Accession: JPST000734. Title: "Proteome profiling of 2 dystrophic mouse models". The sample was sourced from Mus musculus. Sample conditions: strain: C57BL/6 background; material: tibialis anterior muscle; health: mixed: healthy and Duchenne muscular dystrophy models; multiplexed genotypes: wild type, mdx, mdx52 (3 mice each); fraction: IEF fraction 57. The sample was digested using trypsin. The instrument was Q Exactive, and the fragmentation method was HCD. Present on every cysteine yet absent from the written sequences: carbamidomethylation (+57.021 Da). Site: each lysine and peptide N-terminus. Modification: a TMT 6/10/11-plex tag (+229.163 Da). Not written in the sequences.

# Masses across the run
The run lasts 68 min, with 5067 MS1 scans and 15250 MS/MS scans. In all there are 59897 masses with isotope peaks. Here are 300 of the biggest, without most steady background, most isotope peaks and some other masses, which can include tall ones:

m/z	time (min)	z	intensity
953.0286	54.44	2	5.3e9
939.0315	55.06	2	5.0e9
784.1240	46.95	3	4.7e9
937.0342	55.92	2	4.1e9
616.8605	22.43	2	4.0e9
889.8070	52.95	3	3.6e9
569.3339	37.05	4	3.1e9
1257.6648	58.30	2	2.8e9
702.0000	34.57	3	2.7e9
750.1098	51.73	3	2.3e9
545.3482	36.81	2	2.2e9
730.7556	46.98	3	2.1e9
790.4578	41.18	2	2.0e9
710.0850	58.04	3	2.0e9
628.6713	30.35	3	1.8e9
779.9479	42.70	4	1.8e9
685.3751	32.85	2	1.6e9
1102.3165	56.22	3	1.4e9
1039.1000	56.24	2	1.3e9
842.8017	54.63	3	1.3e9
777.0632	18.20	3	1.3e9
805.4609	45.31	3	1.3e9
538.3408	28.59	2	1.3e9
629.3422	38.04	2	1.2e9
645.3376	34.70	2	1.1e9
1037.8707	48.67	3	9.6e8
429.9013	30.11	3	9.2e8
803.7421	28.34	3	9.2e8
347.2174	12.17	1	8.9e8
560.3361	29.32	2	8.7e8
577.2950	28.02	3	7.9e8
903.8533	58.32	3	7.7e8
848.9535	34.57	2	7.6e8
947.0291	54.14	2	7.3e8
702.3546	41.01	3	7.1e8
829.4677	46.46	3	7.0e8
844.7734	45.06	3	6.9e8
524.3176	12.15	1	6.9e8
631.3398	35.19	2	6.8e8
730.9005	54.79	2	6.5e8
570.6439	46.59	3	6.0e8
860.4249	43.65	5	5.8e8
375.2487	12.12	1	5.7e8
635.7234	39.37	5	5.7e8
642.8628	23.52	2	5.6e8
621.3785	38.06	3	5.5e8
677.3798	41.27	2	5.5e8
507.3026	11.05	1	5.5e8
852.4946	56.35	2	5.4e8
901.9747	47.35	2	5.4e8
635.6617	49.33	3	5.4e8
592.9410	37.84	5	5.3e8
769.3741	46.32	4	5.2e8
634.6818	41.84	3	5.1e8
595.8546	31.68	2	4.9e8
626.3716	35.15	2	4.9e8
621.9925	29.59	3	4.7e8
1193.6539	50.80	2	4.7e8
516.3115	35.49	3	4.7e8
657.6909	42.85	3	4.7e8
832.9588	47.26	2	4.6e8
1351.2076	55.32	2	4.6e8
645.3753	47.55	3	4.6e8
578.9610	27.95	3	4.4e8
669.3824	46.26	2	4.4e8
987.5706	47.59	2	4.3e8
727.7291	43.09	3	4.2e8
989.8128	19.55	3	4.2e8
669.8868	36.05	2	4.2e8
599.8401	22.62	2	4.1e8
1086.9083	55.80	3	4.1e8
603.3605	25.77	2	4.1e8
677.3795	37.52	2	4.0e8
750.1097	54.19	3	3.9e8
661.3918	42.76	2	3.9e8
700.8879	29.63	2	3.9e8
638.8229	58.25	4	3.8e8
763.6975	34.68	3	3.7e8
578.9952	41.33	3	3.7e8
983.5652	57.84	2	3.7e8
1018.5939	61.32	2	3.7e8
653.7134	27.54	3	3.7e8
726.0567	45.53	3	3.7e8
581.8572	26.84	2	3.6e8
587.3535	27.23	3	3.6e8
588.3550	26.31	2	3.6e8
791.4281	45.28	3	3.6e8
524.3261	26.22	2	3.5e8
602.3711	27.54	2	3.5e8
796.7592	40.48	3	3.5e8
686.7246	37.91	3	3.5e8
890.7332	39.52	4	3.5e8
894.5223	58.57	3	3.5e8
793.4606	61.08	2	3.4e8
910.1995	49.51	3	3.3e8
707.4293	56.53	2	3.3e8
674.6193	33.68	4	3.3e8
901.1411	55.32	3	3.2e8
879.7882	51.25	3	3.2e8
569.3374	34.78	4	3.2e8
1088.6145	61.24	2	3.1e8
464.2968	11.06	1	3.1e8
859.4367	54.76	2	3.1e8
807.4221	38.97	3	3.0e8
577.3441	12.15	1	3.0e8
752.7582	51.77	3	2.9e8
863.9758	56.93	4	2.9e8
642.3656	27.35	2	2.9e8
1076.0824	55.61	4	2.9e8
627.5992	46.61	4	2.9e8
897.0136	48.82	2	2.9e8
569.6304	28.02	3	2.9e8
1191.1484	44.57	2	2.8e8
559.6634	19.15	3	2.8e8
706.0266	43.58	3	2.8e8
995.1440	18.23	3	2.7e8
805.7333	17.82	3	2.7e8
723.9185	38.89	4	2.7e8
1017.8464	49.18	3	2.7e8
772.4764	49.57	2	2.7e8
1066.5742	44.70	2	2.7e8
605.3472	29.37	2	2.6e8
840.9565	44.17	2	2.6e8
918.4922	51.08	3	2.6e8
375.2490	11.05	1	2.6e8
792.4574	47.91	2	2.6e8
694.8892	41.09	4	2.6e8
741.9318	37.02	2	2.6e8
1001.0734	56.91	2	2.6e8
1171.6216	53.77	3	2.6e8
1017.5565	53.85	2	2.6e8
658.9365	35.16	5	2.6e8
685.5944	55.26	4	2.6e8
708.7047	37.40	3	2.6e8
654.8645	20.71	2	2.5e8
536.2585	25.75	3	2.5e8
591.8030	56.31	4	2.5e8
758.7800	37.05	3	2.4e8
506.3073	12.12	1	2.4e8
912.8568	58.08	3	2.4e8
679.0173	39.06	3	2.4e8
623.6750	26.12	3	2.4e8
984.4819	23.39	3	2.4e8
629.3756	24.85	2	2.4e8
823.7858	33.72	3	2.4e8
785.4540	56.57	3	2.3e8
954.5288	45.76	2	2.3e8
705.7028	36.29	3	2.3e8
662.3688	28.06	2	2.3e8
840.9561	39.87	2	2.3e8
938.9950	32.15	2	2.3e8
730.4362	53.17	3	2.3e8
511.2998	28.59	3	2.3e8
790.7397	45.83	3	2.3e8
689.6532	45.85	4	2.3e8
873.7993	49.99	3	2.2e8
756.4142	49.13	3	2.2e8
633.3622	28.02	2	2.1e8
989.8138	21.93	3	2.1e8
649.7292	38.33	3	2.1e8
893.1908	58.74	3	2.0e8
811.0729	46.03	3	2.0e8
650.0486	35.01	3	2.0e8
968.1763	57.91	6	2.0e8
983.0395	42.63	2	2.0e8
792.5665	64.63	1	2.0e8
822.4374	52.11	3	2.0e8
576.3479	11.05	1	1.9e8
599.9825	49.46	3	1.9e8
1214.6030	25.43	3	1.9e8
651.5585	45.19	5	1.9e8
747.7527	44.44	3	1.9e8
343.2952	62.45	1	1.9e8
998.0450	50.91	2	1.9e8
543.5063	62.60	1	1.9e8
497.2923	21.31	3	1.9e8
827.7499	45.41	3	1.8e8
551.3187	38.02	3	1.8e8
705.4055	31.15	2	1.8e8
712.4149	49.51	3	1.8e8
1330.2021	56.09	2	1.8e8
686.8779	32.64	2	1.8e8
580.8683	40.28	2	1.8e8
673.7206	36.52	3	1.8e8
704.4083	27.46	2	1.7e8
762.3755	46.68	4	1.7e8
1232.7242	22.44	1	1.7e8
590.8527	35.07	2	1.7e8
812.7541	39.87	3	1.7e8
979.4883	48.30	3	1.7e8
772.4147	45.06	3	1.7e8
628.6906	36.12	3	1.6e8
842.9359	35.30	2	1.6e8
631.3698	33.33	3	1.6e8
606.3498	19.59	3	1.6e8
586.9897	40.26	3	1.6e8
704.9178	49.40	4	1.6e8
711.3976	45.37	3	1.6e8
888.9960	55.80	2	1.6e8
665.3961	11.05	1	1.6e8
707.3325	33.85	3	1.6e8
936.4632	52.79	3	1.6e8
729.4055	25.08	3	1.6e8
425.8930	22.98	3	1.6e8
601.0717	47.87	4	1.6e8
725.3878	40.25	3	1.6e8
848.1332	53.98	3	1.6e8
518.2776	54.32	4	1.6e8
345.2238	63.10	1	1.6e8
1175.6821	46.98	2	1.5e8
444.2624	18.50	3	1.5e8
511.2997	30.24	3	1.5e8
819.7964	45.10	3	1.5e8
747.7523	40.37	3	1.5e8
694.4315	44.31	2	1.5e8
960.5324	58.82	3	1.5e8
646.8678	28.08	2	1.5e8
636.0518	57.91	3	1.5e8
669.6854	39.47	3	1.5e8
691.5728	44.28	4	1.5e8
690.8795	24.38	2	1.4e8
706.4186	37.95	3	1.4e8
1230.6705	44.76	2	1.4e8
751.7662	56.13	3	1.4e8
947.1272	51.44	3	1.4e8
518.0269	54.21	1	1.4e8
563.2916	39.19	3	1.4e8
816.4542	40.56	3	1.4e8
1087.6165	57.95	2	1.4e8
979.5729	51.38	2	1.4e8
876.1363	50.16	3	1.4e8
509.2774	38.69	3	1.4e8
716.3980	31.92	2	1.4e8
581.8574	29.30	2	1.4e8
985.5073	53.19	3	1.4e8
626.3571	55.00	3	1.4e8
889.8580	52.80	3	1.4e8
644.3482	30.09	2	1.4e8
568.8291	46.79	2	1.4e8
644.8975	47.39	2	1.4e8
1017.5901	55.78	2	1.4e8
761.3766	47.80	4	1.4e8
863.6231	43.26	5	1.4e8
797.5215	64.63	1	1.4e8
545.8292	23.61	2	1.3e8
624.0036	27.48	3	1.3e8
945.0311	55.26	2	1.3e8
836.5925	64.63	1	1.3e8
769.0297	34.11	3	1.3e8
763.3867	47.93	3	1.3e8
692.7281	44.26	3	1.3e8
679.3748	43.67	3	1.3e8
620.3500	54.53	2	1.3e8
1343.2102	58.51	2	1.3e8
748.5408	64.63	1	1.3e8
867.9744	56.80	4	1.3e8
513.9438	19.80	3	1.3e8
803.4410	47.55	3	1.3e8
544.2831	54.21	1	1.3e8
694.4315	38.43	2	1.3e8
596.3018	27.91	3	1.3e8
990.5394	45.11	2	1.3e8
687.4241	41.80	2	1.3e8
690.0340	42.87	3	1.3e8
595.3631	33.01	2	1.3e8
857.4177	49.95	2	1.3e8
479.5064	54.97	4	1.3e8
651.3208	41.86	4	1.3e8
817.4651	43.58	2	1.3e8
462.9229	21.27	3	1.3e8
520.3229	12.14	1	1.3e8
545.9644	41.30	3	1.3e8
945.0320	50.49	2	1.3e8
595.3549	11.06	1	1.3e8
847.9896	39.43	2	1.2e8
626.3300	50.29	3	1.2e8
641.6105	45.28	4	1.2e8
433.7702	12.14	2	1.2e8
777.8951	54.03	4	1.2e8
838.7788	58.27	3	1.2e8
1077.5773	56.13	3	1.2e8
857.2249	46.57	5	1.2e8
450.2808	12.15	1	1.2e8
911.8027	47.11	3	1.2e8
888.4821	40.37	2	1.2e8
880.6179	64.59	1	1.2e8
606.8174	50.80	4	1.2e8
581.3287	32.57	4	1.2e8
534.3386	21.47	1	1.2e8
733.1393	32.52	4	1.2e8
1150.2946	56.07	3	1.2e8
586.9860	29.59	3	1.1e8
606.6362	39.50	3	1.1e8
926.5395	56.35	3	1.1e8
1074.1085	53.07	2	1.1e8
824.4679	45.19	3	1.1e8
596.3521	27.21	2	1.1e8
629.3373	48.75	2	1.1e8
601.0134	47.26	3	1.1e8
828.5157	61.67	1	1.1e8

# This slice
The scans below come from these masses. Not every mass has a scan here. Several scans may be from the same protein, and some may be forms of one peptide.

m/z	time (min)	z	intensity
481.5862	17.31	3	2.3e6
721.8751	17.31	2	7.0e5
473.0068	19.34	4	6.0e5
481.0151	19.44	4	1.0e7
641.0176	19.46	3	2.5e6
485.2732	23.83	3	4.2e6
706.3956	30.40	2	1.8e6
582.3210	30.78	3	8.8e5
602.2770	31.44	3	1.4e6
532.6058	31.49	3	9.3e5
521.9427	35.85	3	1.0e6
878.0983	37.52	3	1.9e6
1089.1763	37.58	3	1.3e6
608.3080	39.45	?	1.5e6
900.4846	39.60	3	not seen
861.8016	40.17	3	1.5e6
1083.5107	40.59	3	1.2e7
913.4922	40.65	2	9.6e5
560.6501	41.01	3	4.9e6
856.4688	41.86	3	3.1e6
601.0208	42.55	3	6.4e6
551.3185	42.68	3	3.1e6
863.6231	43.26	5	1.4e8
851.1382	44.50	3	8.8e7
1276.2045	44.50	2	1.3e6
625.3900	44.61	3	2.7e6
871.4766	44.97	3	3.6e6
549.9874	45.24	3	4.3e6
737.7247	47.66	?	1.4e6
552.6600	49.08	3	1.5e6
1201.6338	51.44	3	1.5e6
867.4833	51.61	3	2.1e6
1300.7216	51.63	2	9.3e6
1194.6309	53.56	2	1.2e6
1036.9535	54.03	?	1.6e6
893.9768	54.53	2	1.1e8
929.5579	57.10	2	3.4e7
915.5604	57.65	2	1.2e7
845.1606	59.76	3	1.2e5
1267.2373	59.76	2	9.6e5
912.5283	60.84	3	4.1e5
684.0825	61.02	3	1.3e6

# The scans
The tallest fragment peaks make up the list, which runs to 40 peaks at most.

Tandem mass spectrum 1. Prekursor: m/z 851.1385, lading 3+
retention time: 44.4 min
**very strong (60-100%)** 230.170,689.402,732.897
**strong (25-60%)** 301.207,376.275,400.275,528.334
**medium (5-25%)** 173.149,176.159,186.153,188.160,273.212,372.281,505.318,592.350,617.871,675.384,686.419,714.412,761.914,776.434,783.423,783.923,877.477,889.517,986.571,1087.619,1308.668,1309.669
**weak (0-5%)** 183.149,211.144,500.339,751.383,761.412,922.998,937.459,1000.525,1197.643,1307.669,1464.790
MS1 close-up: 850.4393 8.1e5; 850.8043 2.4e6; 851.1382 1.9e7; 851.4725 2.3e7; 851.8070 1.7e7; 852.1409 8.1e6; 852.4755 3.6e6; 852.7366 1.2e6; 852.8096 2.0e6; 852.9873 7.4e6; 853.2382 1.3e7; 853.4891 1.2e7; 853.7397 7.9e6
Ions assigned: 183.149 internal-PL-CO | 211.144 internal-PL | 230.170 cleaved tag | 273.212 a1 | 301.207 b1 | 372.281 a2 | 376.275 y1 | 400.275 b2 | 500.339 a3 | 505.318 y2 | 528.334 b3 | 592.350 y3 | 617.871 b6(2+) | 675.384 b7(2+) | 686.419 a4 | 689.402 y4 | 714.412 b4 | 732.897 b8(2+) | 751.383 internal-YKDD | 776.434 y5 | 783.423 b9(2+) | 783.923 b9(2+) 13C | 877.477 b5 | 889.517 y6 | 922.998 b12-H2O(2+) | 986.571 y7 | 1087.619 y8 | 1464.790 b8
Interpretation: AVQWYKDDTPLSPSEK
How sure: 99%
Source protein: Obscurin (Obscn, A2AAJ9)

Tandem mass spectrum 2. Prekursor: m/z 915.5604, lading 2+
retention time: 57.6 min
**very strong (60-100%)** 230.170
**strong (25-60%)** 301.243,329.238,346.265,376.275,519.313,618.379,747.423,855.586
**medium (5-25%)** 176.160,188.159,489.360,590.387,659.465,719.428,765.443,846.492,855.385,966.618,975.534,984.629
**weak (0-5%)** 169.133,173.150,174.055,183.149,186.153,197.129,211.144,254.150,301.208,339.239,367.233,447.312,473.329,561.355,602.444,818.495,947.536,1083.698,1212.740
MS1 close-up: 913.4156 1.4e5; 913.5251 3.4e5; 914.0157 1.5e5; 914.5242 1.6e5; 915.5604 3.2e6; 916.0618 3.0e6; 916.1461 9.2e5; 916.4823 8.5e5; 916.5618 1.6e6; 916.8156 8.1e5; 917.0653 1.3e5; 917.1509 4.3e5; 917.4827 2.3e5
Ions assigned: 169.133 internal-PV-CO | 197.129 internal-PV | 230.170 cleaved tag | 254.150 internal-PVG | 301.243 a1 | 329.238 b1 | 367.233 internal-PVGL | 376.275 y1 | 489.360 y2 | 519.313 b2 | 590.387 a3 | 602.444 y3 | 618.379 b3 | 659.465 y4 | 719.428 a4 | 747.423 b4 | 818.495 a5 | 846.492 b5 | 855.586 y6 | 947.536 a6 | 966.618 y7-H2O | 975.534 b6 | 984.629 y7 | 1083.698 y8 | 1212.740 y9
Interpretation: VW(kyn)VEVEPVGLLK
How sure: 90%
Source protein: Cell surface glycoprotein MUC18 (Mcam, Q8R2Y2)

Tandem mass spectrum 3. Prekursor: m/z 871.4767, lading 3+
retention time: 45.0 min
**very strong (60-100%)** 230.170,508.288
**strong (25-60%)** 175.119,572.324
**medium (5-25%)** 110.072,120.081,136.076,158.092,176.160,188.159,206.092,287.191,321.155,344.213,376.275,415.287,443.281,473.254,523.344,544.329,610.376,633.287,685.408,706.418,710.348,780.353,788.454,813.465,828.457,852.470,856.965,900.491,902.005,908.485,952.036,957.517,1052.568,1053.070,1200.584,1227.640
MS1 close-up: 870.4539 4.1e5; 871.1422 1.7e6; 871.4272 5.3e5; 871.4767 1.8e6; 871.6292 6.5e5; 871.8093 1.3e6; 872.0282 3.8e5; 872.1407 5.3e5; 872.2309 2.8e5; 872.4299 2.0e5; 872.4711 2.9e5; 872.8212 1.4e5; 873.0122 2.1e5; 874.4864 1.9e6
Ions assigned: 136.076 imm Y | 158.092 y1-NH3 | 175.119 y1 | 230.170 cleaved tag | 287.191 b1 | 321.155 y2-NH3 | 344.213 b2 | 415.287 a3 | 443.281 b3 | 508.288 y4 | 544.329 a4 | 572.324 b4 | 685.408 b5 | 706.418 b10(2+) | 710.348 y6 | 813.465 b6 | 852.470 b12(2+) | 900.491 b7 | 902.005 b13(2+) | 908.485 y8 | 957.517 b8 | 1052.568 b16(2+) | 1053.070 b16(2+) 13C | 1200.584 y10
Interpretation: GGVELQSGPKYEVVSDGLYR at M+1
How sure: 99%
Source protein: Obscurin (Obscn, A2AAJ9)

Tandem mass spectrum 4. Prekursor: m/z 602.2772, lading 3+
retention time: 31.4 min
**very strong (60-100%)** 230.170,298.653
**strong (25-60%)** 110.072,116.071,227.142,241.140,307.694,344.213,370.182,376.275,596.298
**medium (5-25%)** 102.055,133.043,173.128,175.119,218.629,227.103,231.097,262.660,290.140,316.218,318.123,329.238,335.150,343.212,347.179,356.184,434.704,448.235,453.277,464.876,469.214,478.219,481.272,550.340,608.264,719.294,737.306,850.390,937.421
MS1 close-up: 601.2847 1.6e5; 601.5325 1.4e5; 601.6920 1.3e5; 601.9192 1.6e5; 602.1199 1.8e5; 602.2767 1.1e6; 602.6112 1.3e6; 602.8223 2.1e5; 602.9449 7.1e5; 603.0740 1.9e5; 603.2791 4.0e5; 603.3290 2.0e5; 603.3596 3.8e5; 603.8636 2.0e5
Ions assigned: 102.055 imm E | 110.072 imm H | 133.043 imm C(cam) | 175.119 y1 | 230.170 cleaved tag | 241.140 b2(2+) | 290.140 b3-NH3(2+) | 298.653 b3(2+) | 316.218 a1 | 318.123 y2-NH3 | 335.150 y2 | 344.213 b1 | 370.182 b4(2+) | 434.704 b5(2+) | 448.235 y3 | 453.277 a2 | 469.214 y7(2+) | 478.219 b6(2+) | 481.272 b2 | 596.298 b3 | 608.264 y4 | 719.294 y5-H2O | 737.306 y5 | 850.390 y6 | 937.421 y7
Interpretation: NHDE(me)ESLECLCR
How sure: 85%
Other candidates: NHDEE(me)SLECLCR (prob. 5%)
Localization is not certain.
Source protein: Eukaryotic translation initiation factor 4 gamma 1 (Eif4g1, Q6NZJ6) (or a close relative)

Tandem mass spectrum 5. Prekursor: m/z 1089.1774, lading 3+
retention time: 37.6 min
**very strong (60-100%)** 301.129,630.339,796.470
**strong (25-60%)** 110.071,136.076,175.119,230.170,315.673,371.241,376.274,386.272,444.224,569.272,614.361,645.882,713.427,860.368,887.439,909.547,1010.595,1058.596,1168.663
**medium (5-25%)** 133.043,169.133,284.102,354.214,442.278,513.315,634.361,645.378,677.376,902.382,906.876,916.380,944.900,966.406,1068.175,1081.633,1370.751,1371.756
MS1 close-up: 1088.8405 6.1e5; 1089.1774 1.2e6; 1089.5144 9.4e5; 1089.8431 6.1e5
Ions assigned: 133.043 imm C(cam) | 136.076 imm Y | 175.119 y1 | 230.170 cleaved tag | 315.673 b3(2+) | 354.214 y3-NH3 | 371.241 y3 | 386.272 b1 | 442.278 y4 | 444.224 b6(2+) | 513.315 y5 | 569.272 b8(2+) | 614.361 y6 | 630.339 b3 | 713.427 y7 | 796.470 y8-CH4SO | 887.439 b6 | 906.876 b14-H2O(2+) | 909.547 y9-CH4SO | 966.406 b15(2+) | 1010.595 y10-CH4SO | 1081.633 y11-CH4SO | 1168.663 y12-CH4SO
Interpretation: REDAGEYSCTCGSQTTSATLM(ox)VTAAPVR at M+1
How sure: 90%
Source protein: Obscurin (Obscn, A2AAJ9)

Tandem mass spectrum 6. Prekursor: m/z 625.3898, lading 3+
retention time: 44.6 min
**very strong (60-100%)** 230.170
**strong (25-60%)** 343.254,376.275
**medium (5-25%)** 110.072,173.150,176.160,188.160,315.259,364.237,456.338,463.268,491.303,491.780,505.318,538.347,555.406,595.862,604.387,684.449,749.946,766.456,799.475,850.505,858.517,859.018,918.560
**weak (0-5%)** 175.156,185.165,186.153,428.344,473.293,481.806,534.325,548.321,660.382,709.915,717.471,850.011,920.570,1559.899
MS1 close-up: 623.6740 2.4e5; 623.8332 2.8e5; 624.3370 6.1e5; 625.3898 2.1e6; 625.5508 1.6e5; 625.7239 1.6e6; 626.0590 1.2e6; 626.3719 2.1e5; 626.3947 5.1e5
Ions assigned: 230.170 cleaved tag | 315.259 a1 | 343.254 b1 | 376.275 y1 | 428.344 a2 | 456.338 b2 | 473.293 y2-H2O | 481.806 y4(2+) | 491.303 y2 | 538.347 y5(2+) | 555.406 b3 | 595.862 y6(2+) | 660.382 y7(2+) | 684.449 b4 | 709.915 y8(2+) | 749.946 b9(2+) | 766.456 y9(2+) | 799.475 b5
Interpretation: LLVEDLNKDK
How sure: 99%
Source protein: Zinc transporter ZIP10 (Slc39a10, Q6P5F6)

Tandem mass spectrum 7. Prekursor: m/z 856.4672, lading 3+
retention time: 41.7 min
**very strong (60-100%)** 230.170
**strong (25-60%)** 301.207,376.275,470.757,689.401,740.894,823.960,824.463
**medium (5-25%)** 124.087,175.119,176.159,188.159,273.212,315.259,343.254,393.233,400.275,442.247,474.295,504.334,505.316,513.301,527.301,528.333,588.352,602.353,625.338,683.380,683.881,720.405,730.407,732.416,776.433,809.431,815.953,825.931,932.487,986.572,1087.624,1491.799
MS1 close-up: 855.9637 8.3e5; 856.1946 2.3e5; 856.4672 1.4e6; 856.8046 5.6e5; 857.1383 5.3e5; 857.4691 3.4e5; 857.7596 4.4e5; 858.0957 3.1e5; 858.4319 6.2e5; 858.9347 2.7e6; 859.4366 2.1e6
Against scan 1, the neutral mass is about 15.99 Da heavier. Shared peaks include scan 1's b2, b3, y1, y2, y4, y5, y7 and y8. Moved by the same mass, divided by the ion's charge: that scan's b4 to 730.407, b7(2+) to 683.380, b8(2+) to 740.894.
Ions assigned: 230.170 cleaved tag | 273.212 a1 | 301.207 b1 | 376.275 y1 | 400.275 b2 | 505.316 y2 | 528.333 b3 | 683.380 b7(2+) | 683.881 b7(2+) 13C | 689.401 y4 | 730.407 b4 | 740.894 b8(2+) | 776.433 y5 | 986.572 y7 | 1087.624 y8
Interpretation: AVQW(ox)YKDDTPLSPSEK
How sure: 90%
Source protein: Obscurin (Obscn, A2AAJ9)

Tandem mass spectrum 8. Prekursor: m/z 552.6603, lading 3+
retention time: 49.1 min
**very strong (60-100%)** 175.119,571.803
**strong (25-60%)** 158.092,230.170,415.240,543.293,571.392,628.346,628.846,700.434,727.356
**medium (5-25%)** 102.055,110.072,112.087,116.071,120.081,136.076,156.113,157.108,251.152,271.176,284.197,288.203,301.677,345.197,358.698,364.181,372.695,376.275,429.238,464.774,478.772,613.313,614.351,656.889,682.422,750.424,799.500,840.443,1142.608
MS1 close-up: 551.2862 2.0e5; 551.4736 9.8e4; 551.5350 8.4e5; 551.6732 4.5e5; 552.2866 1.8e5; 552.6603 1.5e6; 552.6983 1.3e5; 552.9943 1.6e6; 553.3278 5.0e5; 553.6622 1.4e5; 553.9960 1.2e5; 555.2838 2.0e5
Ions assigned: 102.055 imm E | 112.087 imm R-NH3 | 157.108 y1-H2O | 158.092 y1-NH3 | 175.119 y1 | 230.170 cleaved tag | 251.152 b2(2+) | 271.176 y2-NH3 | 284.197 internal-GLL | 288.203 y2 | 345.197 b1 | 364.181 b4-NH3(2+) | 372.695 b4(2+) | 429.238 b5(2+) | 478.772 b6(2+) | 543.293 b7(2+) | 571.392 y5 | 571.803 b8(2+) | 613.313 b3-NH3 | 628.346 b9(2+) | 628.846 b9(2+) 13C | 682.422 y6-H2O | 700.434 y6 | 727.356 b4-NH3 | 799.500 y7 | 840.443 b5-NH3 | 1142.608 b8
Interpretation: DRENLVEGLLLR
How sure: 99%
Source protein: TBC1 domain family member 8 (Tbc1d8, Q9Z1A9)

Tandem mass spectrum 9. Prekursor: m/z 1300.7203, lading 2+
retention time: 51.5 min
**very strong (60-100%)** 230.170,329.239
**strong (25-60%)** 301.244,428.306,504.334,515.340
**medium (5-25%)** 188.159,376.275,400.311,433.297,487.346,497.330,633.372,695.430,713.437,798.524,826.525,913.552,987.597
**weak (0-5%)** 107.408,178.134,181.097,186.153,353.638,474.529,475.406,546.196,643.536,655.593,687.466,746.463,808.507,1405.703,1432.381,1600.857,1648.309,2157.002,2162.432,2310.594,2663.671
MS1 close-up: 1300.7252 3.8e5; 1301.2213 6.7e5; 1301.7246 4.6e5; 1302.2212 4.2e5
Ions assigned: 230.170 cleaved tag | 301.244 a1 | 329.239 b1 | 376.275 y1 | 400.311 a2 | 428.306 b2 | 433.297 y2 | 487.346 a3 | 497.330 b3-H2O | 504.334 y3 | 515.340 b3 | 546.196 internal-CQEQ | 633.372 y4 | 695.430 b5-H2O | 713.437 b5 | 746.463 y5 | 798.524 a6 | 808.507 b6-H2O | 826.525 b6 | 913.552 b7 | 987.597 y7 | 1600.857 y12
Interpretation: VVSPTISSPVCQEQLIEAGK
How sure: 99%
Source protein: Talin-2 (Tln2, Q71LX4)

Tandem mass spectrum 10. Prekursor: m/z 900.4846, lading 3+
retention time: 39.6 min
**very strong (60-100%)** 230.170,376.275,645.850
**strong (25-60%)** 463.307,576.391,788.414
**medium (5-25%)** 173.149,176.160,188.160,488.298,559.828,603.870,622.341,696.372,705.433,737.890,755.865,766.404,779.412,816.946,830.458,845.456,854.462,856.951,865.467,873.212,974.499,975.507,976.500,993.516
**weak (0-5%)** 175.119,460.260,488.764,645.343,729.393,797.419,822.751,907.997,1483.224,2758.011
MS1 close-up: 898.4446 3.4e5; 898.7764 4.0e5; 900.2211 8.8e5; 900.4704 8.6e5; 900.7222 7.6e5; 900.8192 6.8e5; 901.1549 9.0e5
Ions assigned: 230.170 cleaved tag | 376.275 y1 | 463.307 y2 | 488.298 b5(2+) | 559.828 b6(2+) | 576.391 y3 | 645.850 b8(2+) | 696.372 b9(2+) | 705.433 y4 | 737.890 b10-H2O(2+) | 788.414 b11-H2O(2+) | 797.419 b11(2+) | 845.456 b12-NH3(2+) | 865.467 y5 | 975.507 y6-H2O | 976.500 y6-NH3 | 993.516 y6
Interpretation: SKEATE(me)GDTTTLQCELSK
How sure: 85%
Source protein: Obscurin (Obscn, A2AAJ9)

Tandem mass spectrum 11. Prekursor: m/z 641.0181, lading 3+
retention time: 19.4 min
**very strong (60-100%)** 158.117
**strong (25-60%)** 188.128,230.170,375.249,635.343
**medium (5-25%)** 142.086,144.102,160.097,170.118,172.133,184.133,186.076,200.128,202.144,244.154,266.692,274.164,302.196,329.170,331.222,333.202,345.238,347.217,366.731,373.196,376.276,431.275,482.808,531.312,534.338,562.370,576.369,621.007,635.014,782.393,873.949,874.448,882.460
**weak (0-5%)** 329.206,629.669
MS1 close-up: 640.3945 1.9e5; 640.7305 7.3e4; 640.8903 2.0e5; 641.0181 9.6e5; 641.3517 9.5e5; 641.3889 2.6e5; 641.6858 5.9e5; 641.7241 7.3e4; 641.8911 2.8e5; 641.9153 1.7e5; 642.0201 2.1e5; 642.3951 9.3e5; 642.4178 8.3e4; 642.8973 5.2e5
Ions assigned: 230.170 cleaved tag | 266.692 y2(2+) | 331.222 a1 | 366.731 y4(2+) | 376.276 y1 | 531.312 y7(2+) | 635.014 prec-H2O(3+) | 635.343 prec-NH3(3+)
Interpretation: ERSEELSEAERK
How sure: 90%
Source protein: Cytoglobin (Cygb, Q9CX80)

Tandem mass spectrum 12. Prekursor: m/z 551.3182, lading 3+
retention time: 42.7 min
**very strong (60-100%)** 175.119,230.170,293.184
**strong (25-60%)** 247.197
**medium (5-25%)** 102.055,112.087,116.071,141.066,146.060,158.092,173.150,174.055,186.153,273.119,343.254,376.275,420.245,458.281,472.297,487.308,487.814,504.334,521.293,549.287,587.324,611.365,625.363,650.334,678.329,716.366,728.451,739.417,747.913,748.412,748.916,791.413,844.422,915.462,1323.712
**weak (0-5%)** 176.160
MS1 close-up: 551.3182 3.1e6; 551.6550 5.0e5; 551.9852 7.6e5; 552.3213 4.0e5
Ions assigned: 102.055 imm E | 112.087 imm R-NH3 | 158.092 y1-NH3 | 175.119 y1 | 230.170 cleaved tag | 273.119 y2-NH3 | 420.245 b1 | 487.814 y6(2+) | 521.293 a2 | 549.287 b2 | 625.363 b6(2+) | 650.334 a3 | 678.329 b3 | 739.417 b8(2+) | 791.413 b4
Interpretation: W(kyn)EELTKLDR
How sure: 90%
Source protein: Synemin (Synm, Q70IV5)

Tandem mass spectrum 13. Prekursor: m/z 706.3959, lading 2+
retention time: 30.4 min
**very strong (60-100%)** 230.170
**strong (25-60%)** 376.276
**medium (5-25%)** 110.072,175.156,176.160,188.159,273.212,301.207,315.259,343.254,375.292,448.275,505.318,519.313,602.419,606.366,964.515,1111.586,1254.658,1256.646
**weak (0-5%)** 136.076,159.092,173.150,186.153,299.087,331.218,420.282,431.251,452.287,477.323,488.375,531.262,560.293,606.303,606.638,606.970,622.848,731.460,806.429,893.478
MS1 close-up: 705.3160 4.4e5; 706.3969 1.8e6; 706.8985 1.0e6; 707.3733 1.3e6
Ions assigned: 230.170 cleaved tag | 273.212 a1 | 301.207 b1 | 376.276 y1 | 420.282 a2 | 448.275 b2 | 505.318 y2 | 519.313 b3 | 606.366 y3 | 806.429 b6 | 893.478 y6 | 964.515 y7 | 1111.586 y8
Interpretation: AFAGTETEK
How sure: 99%
Source protein: CDK5 regulatory subunit-associated protein 2 (Cdk5rap2, Q8K389)

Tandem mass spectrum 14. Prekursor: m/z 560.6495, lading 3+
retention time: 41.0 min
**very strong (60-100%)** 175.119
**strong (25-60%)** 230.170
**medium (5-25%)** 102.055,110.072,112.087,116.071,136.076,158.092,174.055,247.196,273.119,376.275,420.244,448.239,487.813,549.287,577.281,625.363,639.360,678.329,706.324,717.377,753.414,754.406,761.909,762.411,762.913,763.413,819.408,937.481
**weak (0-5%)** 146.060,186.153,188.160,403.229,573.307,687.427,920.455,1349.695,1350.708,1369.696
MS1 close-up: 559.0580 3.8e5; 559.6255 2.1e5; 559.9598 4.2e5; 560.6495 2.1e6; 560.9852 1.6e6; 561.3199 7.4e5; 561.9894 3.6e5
Compared with scan 12, this peptide measures about 27.99 Da heavier. The peaks in common include scan 12's y1 and y6(2+). Shifted by that mass, divided by the ion's charge: that scan's b1 to 448.239, b2 to 577.281, b3 to 706.324, b4 to 819.408, b6(2+) to 639.360.
Ions assigned: 102.055 imm E | 112.087 imm R-NH3 | 158.092 y1-NH3 | 175.119 y1 | 230.170 cleaved tag | 273.119 y2-NH3 | 403.229 y3 | 420.244 a1 | 448.239 b1 | 487.813 y6(2+) | 549.287 a2 | 577.281 b2 | 639.360 b6(2+) | 678.329 a3 | 687.427 internal-TKLD | 706.324 b3 | 753.414 b8(2+) | 819.408 b4 | 920.455 b5
Interpretation: W(diox)EELTKLDR
How sure: 90%
Source protein: Synemin (Synm, Q70IV5)

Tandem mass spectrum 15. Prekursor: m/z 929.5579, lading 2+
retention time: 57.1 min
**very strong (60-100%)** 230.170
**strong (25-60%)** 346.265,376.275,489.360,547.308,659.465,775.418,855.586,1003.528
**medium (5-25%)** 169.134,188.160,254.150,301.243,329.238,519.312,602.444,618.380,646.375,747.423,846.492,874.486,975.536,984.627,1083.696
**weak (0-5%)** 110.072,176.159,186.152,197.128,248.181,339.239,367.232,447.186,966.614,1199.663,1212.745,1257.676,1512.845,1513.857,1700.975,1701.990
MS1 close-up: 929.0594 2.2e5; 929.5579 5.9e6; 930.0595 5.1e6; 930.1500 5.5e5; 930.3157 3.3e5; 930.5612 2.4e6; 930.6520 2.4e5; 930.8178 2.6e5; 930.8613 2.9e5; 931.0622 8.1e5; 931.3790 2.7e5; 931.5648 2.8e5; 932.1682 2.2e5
Compared with scan 2, the neutral mass is about 28.00 Da heavier. Shared peaks include scan 2's y1, y2, y3, y4, y6, y7, y8 and y9. Moved by the same mass: scan 2's b2 to 547.308, b3 to 646.375, b4 to 775.418, b5 to 874.486, b6 to 1003.528.
Ions assigned: 169.134 internal-PV-CO | 197.128 internal-PV | 230.170 cleaved tag | 254.150 internal-PVG | 301.243 a1 | 329.238 b1 | 367.232 internal-PVGL | 376.275 y1 | 447.186 internal-W(diox)VE | 489.360 y2 | 519.312 a2 | 547.308 b2 | 602.444 y3 | 618.380 a3 | 646.375 b3 | 659.465 y4 | 747.423 a4 | 775.418 b4 | 846.492 a5 | 855.586 y6 | 874.486 b5 | 966.614 y7-H2O | 975.536 a6 | 984.627 y7 | 1003.528 b6 | 1083.696 y8 | 1212.745 y9 | 1512.845 y11-NH3 | 1513.857 y11-NH3 13C
Interpretation: VW(diox)VEVEPVGLLK
How sure: 90%
Source protein: Cell surface glycoprotein MUC18 (Mcam, Q8R2Y2)

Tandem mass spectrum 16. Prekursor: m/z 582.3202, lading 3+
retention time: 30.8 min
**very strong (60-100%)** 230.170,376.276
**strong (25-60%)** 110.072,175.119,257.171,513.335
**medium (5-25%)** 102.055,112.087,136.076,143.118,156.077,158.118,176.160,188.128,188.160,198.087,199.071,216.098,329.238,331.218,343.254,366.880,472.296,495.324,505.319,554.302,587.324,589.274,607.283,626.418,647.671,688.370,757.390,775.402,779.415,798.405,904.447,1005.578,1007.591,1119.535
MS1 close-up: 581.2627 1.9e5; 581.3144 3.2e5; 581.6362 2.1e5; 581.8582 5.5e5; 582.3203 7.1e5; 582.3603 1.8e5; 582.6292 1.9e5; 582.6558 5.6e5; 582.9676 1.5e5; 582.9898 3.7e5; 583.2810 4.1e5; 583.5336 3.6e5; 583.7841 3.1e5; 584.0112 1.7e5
Ions assigned: 102.055 imm E | 110.072 imm H | 198.087 internal-TN-H2O | 216.098 internal-TN | 230.170 cleaved tag | 257.171 y2(2+) | 343.254 b1 | 376.276 y1 | 472.296 b2 | 495.324 y2-H2O | 513.335 y2 | 587.324 b3 | 626.418 y3 | 688.370 b4 | 757.390 b5-H2O | 775.402 b5 | 904.447 b6 | 1119.535 b8
Interpretation: LEDTSETNLHK
How sure: 99%
Source protein: Ubiquinol-cytochrome c reductase complex assembly factor 5 (Uqcc5, Q8C1Q6)

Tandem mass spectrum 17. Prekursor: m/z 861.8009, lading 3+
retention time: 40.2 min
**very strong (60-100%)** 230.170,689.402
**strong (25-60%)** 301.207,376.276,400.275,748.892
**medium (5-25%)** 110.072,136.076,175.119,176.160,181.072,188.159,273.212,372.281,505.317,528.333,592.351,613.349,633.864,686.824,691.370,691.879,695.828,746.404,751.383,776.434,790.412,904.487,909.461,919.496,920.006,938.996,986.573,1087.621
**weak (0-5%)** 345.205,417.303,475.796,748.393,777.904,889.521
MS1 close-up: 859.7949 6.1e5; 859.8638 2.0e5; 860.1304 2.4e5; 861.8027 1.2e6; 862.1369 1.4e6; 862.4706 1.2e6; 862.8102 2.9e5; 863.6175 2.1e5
Compared with scan 1, the neutral mass is about 31.99 Da heavier. The peaks in common include that scan's y1, y2, y3, y4, y5, y6, y7 and y8. Shifted by that mass, divided by the ion's charge: scan 1's b4 to 746.404, b5 to 909.461, b6(2+) to 633.864, b8(2+) to 748.892.
Ions assigned: 136.076 imm Y | 230.170 cleaved tag | 273.212 a1 | 301.207 b1 | 345.205 y4(2+) | 372.281 a2 | 376.276 y1 | 400.275 b2 | 505.317 y2 | 528.333 b3 | 592.351 y3 | 633.864 b6(2+) | 689.402 y4 | 746.404 b4 | 748.892 b8(2+) | 751.383 internal-YKDD | 776.434 y5 | 790.412 b9-H2O(2+) | 889.521 y6 | 904.487 b11(2+) | 909.461 b5 | 919.496 y12(2+) | 938.996 b12-H2O(2+) | 986.573 y7 | 1087.621 y8
Interpretation: AVQW(diox)YKDDTPLSPSEK
How sure: 90%
Source protein: Obscurin (Obscn, A2AAJ9)

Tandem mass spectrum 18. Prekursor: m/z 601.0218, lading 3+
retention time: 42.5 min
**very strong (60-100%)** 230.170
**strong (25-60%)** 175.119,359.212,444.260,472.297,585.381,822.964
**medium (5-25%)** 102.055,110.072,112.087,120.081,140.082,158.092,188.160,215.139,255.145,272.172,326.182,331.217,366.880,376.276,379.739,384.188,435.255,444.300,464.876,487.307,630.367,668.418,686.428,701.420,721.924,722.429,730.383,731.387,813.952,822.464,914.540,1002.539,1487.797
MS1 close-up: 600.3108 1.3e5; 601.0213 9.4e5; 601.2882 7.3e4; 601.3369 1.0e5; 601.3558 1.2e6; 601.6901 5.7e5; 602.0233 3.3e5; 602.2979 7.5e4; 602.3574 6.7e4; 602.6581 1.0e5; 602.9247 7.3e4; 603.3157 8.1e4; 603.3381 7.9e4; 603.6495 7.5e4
Ions assigned: nothing assigned
Interpretation: no confident match

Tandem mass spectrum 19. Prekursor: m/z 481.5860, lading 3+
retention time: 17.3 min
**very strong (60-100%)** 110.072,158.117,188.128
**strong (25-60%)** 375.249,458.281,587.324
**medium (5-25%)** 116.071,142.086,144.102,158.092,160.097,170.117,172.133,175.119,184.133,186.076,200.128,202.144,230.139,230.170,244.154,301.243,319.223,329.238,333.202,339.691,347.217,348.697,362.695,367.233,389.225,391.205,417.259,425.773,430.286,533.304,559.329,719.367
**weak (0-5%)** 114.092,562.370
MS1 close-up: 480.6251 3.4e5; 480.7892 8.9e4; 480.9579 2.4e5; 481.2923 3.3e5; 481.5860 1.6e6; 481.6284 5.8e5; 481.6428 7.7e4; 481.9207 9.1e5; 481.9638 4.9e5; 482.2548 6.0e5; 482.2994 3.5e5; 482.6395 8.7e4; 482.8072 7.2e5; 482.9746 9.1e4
Ions assigned: 110.072 imm H | 158.092 y1-NH3 | 175.119 y1 | 230.170 cleaved tag | 301.243 a1 | 329.238 b1 | 362.695 b4(2+) | 391.205 b5(2+) | 430.286 a2 | 458.281 b2 | 533.304 y5 | 559.329 a3 | 587.324 b3 | 719.367 y7
Interpretation: VEEHGESSALR
How sure: 99%
Source protein: Obscurin (Obscn, A2AAJ9)

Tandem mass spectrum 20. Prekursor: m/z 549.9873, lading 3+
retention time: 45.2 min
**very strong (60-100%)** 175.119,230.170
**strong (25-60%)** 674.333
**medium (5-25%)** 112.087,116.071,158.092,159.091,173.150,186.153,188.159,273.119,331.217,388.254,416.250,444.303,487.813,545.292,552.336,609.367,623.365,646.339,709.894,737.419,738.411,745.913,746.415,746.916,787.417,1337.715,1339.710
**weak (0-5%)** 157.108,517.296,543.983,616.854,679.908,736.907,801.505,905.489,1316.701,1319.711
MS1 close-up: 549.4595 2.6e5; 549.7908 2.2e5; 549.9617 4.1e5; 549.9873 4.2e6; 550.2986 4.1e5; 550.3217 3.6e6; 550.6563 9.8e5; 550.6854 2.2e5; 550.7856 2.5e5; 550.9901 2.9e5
Compared with scan 12, the neutral mass is about 3.99 Da lighter. Recurring here: that scan's y1 and y6(2+). Moved by the same mass, divided by the ion's charge: that scan's b1 to 416.250, b2 to 545.292, b3 to 674.333, b4 to 787.417, b6(2+) to 623.365.
Ions assigned: 112.087 imm R-NH3 | 157.108 y1-H2O | 158.092 y1-NH3 | 159.091 imm W | 175.119 y1 | 230.170 cleaved tag | 273.119 y2-NH3 | 388.254 a1 | 416.250 b1 | 487.813 y6(2+) | 517.296 a2 | 543.983 prec-H2O(3+) | 545.292 b2 | 552.336 y7(2+) | 616.854 y8(2+) | 623.365 b6(2+) | 646.339 a3 | 674.333 b3 | 679.908 b7(2+) | 737.419 b8(2+) | 787.417 b4
Interpretation: WEELTKLDR
How sure: 99%
Source protein: Synemin (Synm, Q70IV5)

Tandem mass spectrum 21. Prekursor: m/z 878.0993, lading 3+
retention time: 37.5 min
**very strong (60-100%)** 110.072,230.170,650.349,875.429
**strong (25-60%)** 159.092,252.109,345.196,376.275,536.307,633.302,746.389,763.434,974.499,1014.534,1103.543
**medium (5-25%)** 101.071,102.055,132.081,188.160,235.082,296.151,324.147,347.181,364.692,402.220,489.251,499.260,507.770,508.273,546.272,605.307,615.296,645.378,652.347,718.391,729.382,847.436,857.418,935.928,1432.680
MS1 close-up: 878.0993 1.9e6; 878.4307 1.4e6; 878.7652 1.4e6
Ions assigned: 101.071 imm Q | 102.055 imm E | 110.072 imm H | 159.092 imm W | 230.170 cleaved tag | 252.109 internal-HN | 296.151 internal-WH-CO | 324.147 internal-WH | 345.196 b1 | 376.275 y1 | 402.220 b2 | 489.251 b3 | 499.260 y6-NH3(2+) | 507.770 y6(2+) | 508.273 y6(2+) 13C | 536.307 y2 | 546.272 b4 | 605.307 a5 | 615.296 b5-H2O | 633.302 b5 | 650.349 y3 | 718.391 a6 | 746.389 b6 | 763.434 y4 | 847.436 a7 | 857.418 b7-H2O | 875.429 b7 | 974.499 b8 | 1014.534 y6 | 1103.543 b9 | 1432.680 b13
Interpretation: DGSGSIEVEGSGQWHNINCK
How sure: 99%
Source protein: Myeloid cell nuclear differentiation antigen-like protein (Mndal, D0QMC3)

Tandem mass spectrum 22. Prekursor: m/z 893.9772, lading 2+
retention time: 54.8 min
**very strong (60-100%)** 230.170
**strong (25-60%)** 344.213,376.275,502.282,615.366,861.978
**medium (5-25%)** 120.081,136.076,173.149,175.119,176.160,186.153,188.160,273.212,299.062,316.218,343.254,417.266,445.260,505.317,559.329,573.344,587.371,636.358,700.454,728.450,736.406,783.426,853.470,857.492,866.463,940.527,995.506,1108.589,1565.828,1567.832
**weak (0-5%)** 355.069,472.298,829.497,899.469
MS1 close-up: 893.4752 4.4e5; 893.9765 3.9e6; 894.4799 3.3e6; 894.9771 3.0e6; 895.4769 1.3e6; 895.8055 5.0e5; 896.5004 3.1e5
Ions assigned: 120.081 imm F | 230.170 cleaved tag | 316.218 a1 | 344.213 b1 | 376.275 y1 | 417.266 a2 | 445.260 b2 | 502.282 b3 | 505.317 y2 | 587.371 a4 | 615.366 b4 | 636.358 y3 | 700.454 a5 | 728.450 b5 | 783.426 y4 | 829.497 a6 | 857.492 b6 | 861.978 prec-CH4SO(2+) | 866.463 y5-CH4SO | 940.527 b7-CH4SO | 995.506 y6-CH4SO | 1108.589 y7-CH4SO
Interpretation: NTGIIEM(ox)FMEK
How sure: 99%
Source protein: Myomesin-1 (Myom1, Q62234)

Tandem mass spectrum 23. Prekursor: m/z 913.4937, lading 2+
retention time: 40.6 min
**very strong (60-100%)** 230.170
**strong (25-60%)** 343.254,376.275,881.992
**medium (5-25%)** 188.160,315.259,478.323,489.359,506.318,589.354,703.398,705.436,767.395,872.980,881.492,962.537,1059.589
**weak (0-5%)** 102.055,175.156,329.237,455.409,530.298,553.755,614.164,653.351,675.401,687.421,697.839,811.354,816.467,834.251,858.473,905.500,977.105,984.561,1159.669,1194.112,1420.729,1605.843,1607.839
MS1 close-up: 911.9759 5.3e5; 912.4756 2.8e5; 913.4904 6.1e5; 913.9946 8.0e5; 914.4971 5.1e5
Ions assigned: 102.055 imm E | 230.170 cleaved tag | 315.259 a1 | 343.254 b1 | 376.275 y1 | 478.323 a2 | 489.359 y2 | 506.318 b2 | 530.298 y8(2+) | 589.354 b3-CH4SO | 653.351 b3 | 687.421 y4-H2O | 703.398 b4-CH4SO | 705.436 y4 | 767.395 b4 | 816.467 y5-H2O | 881.492 prec-CH4SO(2+) | 881.992 prec-CH4SO(2+) 13C | 962.537 y7 | 1059.589 y8
Interpretation: LYM(ox)NPGAESELK
How sure: 99%
Source protein: Intermembrane lipid transfer protein VPS13C (Vps13c, Q8BX70)

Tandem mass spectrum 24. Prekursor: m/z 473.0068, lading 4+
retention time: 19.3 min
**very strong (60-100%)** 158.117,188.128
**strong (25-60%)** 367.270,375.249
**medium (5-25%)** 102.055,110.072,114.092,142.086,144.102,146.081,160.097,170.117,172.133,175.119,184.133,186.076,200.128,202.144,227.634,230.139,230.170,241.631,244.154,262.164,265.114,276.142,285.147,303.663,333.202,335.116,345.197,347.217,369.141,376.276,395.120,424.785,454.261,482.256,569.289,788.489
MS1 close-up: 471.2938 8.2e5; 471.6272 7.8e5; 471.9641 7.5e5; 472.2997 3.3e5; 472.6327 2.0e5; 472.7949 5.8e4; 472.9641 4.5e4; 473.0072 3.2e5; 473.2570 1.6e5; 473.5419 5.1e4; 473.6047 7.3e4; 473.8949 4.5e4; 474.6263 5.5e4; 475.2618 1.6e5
Ions assigned: 102.055 imm E | 110.072 imm H | 230.170 cleaved tag | 241.631 b2(2+) | 276.142 b3-H2O(2+) | 285.147 b3(2+) | 345.197 b1 | 367.270 y2(2+) | 376.276 y1 | 424.785 y3(2+) | 454.261 a2 | 482.256 b2 | 569.289 b3
Interpretation: DHSMEDPDKK
How sure: 99%
Source protein: (E3-independent) E2 ubiquitin-conjugating enzyme UBE2O (Ube2o, Q6ZPJ3)

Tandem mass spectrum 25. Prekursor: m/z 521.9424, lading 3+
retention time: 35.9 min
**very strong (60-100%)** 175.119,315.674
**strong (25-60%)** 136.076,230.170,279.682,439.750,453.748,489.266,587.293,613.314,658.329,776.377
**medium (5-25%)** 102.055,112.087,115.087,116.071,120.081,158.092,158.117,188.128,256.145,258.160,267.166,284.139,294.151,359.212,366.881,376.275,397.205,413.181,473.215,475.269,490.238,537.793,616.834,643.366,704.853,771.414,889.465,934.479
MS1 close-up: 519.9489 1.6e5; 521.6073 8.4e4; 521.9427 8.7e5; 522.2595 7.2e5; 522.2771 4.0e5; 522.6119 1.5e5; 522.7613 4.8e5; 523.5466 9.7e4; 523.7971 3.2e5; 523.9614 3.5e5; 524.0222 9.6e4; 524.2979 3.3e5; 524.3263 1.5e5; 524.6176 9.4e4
Ions assigned: 102.055 imm E | 112.087 imm R-NH3 | 136.076 imm Y | 158.092 y1-NH3 | 175.119 y1 | 230.170 cleaved tag | 256.145 internal-PW-CO | 258.160 b2(2+) | 284.139 internal-PW | 294.151 y4(2+) | 315.674 b3(2+) | 359.212 b1 | 397.205 b4(2+) | 413.181 internal-PWE | 453.748 b5(2+) | 473.215 y3-NH3 | 489.266 b6(2+) | 490.238 y3 | 537.793 b7(2+) | 587.293 y4 | 613.314 b3-NH3 | 658.329 y5 | 771.414 y6 | 776.377 b4-NH3 | 889.465 b5-NH3 | 934.479 y7
Interpretation: ERDYIAPWER
How sure: 99%
Source protein: Nonsense-mediated mRNA decay factor SMG9 (Smg9, Q9DB90)

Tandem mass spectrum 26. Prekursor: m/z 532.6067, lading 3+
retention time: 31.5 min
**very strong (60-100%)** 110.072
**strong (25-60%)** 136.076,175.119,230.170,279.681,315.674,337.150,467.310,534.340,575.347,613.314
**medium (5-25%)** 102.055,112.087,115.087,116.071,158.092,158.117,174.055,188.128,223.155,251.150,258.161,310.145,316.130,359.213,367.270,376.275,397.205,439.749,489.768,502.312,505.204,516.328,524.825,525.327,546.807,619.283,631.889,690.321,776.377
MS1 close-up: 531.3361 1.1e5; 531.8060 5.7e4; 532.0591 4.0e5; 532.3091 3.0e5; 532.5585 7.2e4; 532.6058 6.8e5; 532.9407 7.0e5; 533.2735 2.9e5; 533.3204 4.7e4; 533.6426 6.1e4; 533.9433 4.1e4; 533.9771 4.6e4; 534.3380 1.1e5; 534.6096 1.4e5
Against scan 25, the neutral mass is about 31.99 Da heavier. Recurring here: scan 25's b1, b2(2+), b3(2+), b4(2+) and y1. Moved by the same mass, divided by the ion's charge: scan 25's y4 to 619.283, y4(2+) to 310.145, y5 to 690.321.
Ions assigned: 102.055 imm E | 112.087 imm R-NH3 | 136.076 imm Y | 158.092 y1-NH3 | 175.119 y1 | 230.170 cleaved tag | 258.161 b2(2+) | 310.145 y4(2+) | 315.674 b3(2+) | 337.150 y5-NH3(2+) | 359.213 b1 | 397.205 b4(2+) | 505.204 y3-NH3 | 613.314 b3-NH3 | 619.283 y4 | 690.321 y5 | 776.377 b4-NH3
Interpretation: ERDYIAPW(diox)ER
How sure: 85%
Source protein: Nonsense-mediated mRNA decay factor SMG9 (Smg9, Q9DB90)

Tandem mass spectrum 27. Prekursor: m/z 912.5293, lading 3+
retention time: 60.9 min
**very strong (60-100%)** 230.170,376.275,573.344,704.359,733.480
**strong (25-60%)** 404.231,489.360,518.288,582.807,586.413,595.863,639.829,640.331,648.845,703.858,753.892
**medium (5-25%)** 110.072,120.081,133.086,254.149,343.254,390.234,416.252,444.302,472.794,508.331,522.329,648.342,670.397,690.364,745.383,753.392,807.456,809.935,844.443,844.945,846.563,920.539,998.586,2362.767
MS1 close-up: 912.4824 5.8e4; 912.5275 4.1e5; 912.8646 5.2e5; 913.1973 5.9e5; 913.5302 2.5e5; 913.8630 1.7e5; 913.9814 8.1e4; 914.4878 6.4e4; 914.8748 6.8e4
Ions assigned: 110.072 imm H | 120.081 imm F | 230.170 cleaved tag | 343.254 b1 | 376.275 y1 | 404.231 b5(2+) | 444.302 b2 | 489.360 y2 | 518.288 b7(2+) | 573.344 b3 | 582.807 b8(2+) | 639.829 b9(2+) | 640.331 b9(2+) 13C | 670.397 b4 | 703.858 b10(2+) | 733.480 y4 | 753.392 b11(2+) | 753.892 b11(2+) 13C | 807.456 b5 | 809.935 b12(2+) | 844.443 b13-H2O(2+) | 844.945 b13-NH3(2+) | 846.563 y5 | 920.539 b6
Interpretation: LTEPHLDENQVLSALLPFLK
How sure: 99%
Source protein: E3 ubiquitin-protein ligase RNF213 (Rnf213, E9Q555)

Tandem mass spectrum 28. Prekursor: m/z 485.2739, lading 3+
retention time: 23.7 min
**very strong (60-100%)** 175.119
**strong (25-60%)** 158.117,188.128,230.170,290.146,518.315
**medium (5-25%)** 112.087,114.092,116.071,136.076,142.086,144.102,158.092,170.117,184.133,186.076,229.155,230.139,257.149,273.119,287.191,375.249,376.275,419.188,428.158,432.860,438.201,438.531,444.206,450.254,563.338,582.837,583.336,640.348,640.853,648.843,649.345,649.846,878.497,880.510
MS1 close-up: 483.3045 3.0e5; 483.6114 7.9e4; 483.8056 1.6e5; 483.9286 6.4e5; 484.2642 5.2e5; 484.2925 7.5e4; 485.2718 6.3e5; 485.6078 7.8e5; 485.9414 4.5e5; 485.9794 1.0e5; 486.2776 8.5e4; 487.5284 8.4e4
Ions assigned: 112.087 imm R-NH3 | 136.076 imm Y | 158.092 y1-NH3 | 175.119 y1 | 230.170 cleaved tag | 273.119 y2-NH3 | 287.191 b1 | 290.146 y2 | 419.188 y3 | 450.254 b2 | 518.315 b5(2+) | 563.338 b3 | 582.837 b6(2+) | 583.336 b6(2+) 13C | 640.348 b7(2+) | 640.853 b7(2+) 13C
Interpretation: GYLKDEDR
How sure: 99%
Source protein: Long-chain-fatty-acid--CoA ligase 6 (Acsl6, Q91WC3)

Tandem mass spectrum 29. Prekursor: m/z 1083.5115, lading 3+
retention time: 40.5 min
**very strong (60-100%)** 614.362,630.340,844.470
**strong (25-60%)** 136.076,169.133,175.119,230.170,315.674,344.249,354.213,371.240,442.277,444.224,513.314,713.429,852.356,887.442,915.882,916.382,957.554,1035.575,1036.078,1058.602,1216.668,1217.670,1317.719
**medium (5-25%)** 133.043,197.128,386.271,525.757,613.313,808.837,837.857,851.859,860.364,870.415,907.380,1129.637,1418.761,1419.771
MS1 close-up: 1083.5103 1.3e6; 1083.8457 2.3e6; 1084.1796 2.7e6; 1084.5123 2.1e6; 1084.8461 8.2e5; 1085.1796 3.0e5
Ions assigned: 133.043 imm C(cam) | 136.076 imm Y | 169.133 internal-PV-CO | 175.119 y1 | 197.128 internal-PV | 230.170 cleaved tag | 315.674 b3(2+) | 354.213 y3-NH3 | 371.240 y3 | 386.271 b1 | 442.277 y4 | 444.224 b6(2+) | 513.314 y5 | 525.757 b7(2+) | 613.313 b3-NH3 | 614.362 y6 | 630.340 b3 | 713.429 y7 | 844.470 y8 | 851.859 b13(2+) | 852.356 b13(2+) 13C | 870.415 b6-NH3 | 887.442 b6 | 915.882 b14(2+) | 916.382 b14(2+) 13C | 957.554 y9 | 1058.602 y10 | 1129.637 y11 | 1216.668 y12 | 1217.670 y12 13C | 1317.719 y13 | 1418.761 y14 | 1419.771 y14 13C
Interpretation: REDAGEYSCTCGSQTTSATLMVTAAPVR
How sure: 99%
Source protein: Obscurin (Obscn, A2AAJ9)

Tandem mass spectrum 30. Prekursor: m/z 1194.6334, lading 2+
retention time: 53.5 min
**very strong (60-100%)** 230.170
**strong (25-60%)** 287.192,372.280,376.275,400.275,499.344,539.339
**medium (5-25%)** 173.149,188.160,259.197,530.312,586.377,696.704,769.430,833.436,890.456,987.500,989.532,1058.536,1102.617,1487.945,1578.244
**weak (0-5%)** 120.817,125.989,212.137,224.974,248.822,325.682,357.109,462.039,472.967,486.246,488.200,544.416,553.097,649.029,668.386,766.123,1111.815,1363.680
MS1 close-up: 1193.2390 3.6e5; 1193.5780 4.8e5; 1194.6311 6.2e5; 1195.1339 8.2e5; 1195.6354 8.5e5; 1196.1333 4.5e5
Ions assigned: 230.170 cleaved tag | 259.197 a1 | 287.192 b1 | 372.280 a2 | 376.275 y1 | 400.275 b2 | 499.344 b3 | 539.339 y2 | 586.377 b4 | 668.386 y3 | 769.430 y4 | 833.436 b6 | 890.456 b7 | 989.532 b8 | 1058.536 y7 | 1102.617 b9
Interpretation: GIVSCSGVLEVGTMTEYK
How sure: 99%
Source protein: Alpha-protein kinase 3 (Alpk3, Q924C5)

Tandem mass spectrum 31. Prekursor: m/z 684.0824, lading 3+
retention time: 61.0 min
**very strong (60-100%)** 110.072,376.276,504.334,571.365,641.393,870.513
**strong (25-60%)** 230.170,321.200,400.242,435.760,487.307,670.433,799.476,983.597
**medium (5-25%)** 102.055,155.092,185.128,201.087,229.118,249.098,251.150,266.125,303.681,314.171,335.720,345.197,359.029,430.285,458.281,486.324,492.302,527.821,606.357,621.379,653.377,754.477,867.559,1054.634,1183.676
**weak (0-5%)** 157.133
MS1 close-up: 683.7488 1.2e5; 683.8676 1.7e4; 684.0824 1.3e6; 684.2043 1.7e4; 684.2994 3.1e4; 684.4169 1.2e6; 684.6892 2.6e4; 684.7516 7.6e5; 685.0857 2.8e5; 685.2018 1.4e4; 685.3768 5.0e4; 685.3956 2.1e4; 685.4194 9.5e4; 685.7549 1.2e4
Ions assigned: 102.055 imm E | 110.072 imm H | 157.133 internal-AL-CO | 185.128 internal-AL | 201.087 internal-EA | 229.118 internal-VE | 230.170 cleaved tag | 251.150 internal-LH | 266.125 internal-HQ | 314.171 internal-EAL | 321.200 y3(2+) | 345.197 b1 | 376.276 y1 | 430.285 a2 | 458.281 b2 | 486.324 y2-H2O | 487.307 y2-NH3 | 504.334 y2 | 571.365 b3 | 641.393 y3 | 670.433 b4 | 754.477 y4 | 799.476 b5 | 867.559 y5 | 870.513 b6 | 983.597 b7 | 1054.634 b8 | 1183.676 b9
Interpretation: DLLVEALAEILHQK
How sure: 99%
Source protein: Protein DOP1B (Dop1b, Q3UHQ6)

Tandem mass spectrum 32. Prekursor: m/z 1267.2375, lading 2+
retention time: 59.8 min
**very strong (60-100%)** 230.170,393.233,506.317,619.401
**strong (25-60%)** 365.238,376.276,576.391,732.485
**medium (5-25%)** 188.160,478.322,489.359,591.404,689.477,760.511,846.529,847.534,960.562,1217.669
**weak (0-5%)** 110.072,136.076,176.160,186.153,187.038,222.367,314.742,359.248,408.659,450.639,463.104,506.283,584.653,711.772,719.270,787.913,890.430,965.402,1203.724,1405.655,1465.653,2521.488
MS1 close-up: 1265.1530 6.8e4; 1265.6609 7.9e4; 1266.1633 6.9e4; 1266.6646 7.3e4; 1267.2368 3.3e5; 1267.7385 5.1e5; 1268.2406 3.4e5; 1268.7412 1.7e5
Ions assigned: 136.076 imm Y | 230.170 cleaved tag | 359.248 y1-NH3 | 365.238 a1 | 376.276 y1 | 393.233 b1 | 478.322 a2 | 489.359 y2 | 506.317 b2 | 576.391 y3 | 591.404 a3 | 619.401 b3 | 689.477 y4 | 732.485 b4 | 760.511 y5 | 846.529 b5 | 847.534 b5 13C | 960.562 b6 | 1203.724 y9 | 1217.669 b8
Interpretation: YLLLNNQELNELSAISLK
How sure: 99%
Source protein: Short transient receptor potential channel 4-associated protein (Trpc4ap, Q9JLV2)

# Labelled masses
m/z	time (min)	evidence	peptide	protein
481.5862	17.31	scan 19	VEEHGESSALR	Obscn
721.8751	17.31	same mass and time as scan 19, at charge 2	VEEHGESSALR	Obscn
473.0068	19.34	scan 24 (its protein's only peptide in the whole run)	DHSMEDPDKK	Ube2o (rests on one peptide)
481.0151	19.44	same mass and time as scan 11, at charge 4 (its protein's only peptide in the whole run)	ERSEELSEAERK	Cygb (rests on one peptide)
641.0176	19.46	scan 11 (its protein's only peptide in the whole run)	ERSEELSEAERK	Cygb (rests on one peptide)
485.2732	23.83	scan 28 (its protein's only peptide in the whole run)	GYLKDEDR	Acsl6 (rests on one peptide)
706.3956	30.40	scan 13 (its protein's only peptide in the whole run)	AFAGTETEK	Cdk5rap2 (rests on one peptide)
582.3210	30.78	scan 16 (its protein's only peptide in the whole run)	LEDTSETNLHK	Uqcc5 (rests on one peptide)
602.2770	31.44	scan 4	NHDE(me)ESLECLCR (site uncertain)	Eif4g1 (or a close relative)
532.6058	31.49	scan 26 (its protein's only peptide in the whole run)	ERDYIAPW(diox)ER	Smg9 (rests on one peptide)
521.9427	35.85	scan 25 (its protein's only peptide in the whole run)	ERDYIAPWER	Smg9 (rests on one peptide)
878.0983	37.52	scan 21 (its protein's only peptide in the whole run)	DGSGSIEVEGSGQWHNINCK	Mndal (rests on one peptide)
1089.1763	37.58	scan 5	REDAGEYSCTCGSQTTSATLM(ox)VTAAPVR at M+1	Obscn
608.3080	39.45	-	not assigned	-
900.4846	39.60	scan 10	SKEATE(me)GDTTTLQCELSK	Obscn
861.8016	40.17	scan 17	AVQW(diox)YKDDTPLSPSEK	Obscn
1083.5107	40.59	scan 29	REDAGEYSCTCGSQTTSATLMVTAAPVR	Obscn
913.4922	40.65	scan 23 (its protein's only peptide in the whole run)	LYM(ox)NPGAESELK	Vps13c (rests on one peptide)
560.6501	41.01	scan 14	W(diox)EELTKLDR	Synm
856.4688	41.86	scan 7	AVQW(ox)YKDDTPLSPSEK	Obscn
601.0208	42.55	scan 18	not assigned	-
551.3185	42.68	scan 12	W(kyn)EELTKLDR	Synm
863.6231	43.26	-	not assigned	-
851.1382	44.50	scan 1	AVQWYKDDTPLSPSEK	Obscn
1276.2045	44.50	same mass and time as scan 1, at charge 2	AVQWYKDDTPLSPSEK	Obscn
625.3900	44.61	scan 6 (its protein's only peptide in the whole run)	LLVEDLNKDK	Slc39a10 (rests on one peptide)
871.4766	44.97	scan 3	GGVELQSGPKYEVVSDGLYR at M+1	Obscn
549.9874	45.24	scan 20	WEELTKLDR	Synm
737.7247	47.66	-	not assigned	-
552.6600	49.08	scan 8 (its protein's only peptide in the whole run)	DRENLVEGLLLR	Tbc1d8 (rests on one peptide)
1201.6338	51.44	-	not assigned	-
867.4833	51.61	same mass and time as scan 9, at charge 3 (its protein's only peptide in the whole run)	VVSPTISSPVCQEQLIEAGK	Tln2 (rests on one peptide)
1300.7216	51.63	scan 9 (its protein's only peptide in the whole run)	VVSPTISSPVCQEQLIEAGK	Tln2 (rests on one peptide)
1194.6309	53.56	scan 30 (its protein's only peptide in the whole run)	GIVSCSGVLEVGTMTEYK	Alpk3 (rests on one peptide)
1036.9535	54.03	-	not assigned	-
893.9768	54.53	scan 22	NTGIIEM(ox)FMEK	Myom1
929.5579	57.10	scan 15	VW(diox)VEVEPVGLLK	Mcam
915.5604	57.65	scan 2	VW(kyn)VEVEPVGLLK	Mcam
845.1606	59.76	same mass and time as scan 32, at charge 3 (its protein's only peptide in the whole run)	YLLLNNQELNELSAISLK	Trpc4ap (rests on one peptide)
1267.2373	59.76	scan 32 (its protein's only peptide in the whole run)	YLLLNNQELNELSAISLK	Trpc4ap (rests on one peptide)
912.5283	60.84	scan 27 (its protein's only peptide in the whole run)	LTEPHLDENQVLSALLPFLK	Rnf213 (rests on one peptide)
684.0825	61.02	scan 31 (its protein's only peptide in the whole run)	DLLVEALAEILHQK	Dop1b (rests on one peptide)

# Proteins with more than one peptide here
- Scans 1, 3, 5, 7, 10, 17, 19 and 29: 5 peptides of Obscurin (Obscn, A2AAJ9). These scans cover residues 159-169, 2757-2776, 2930-2945, 3802-3819 and 4898-4925 of its 8886 residues.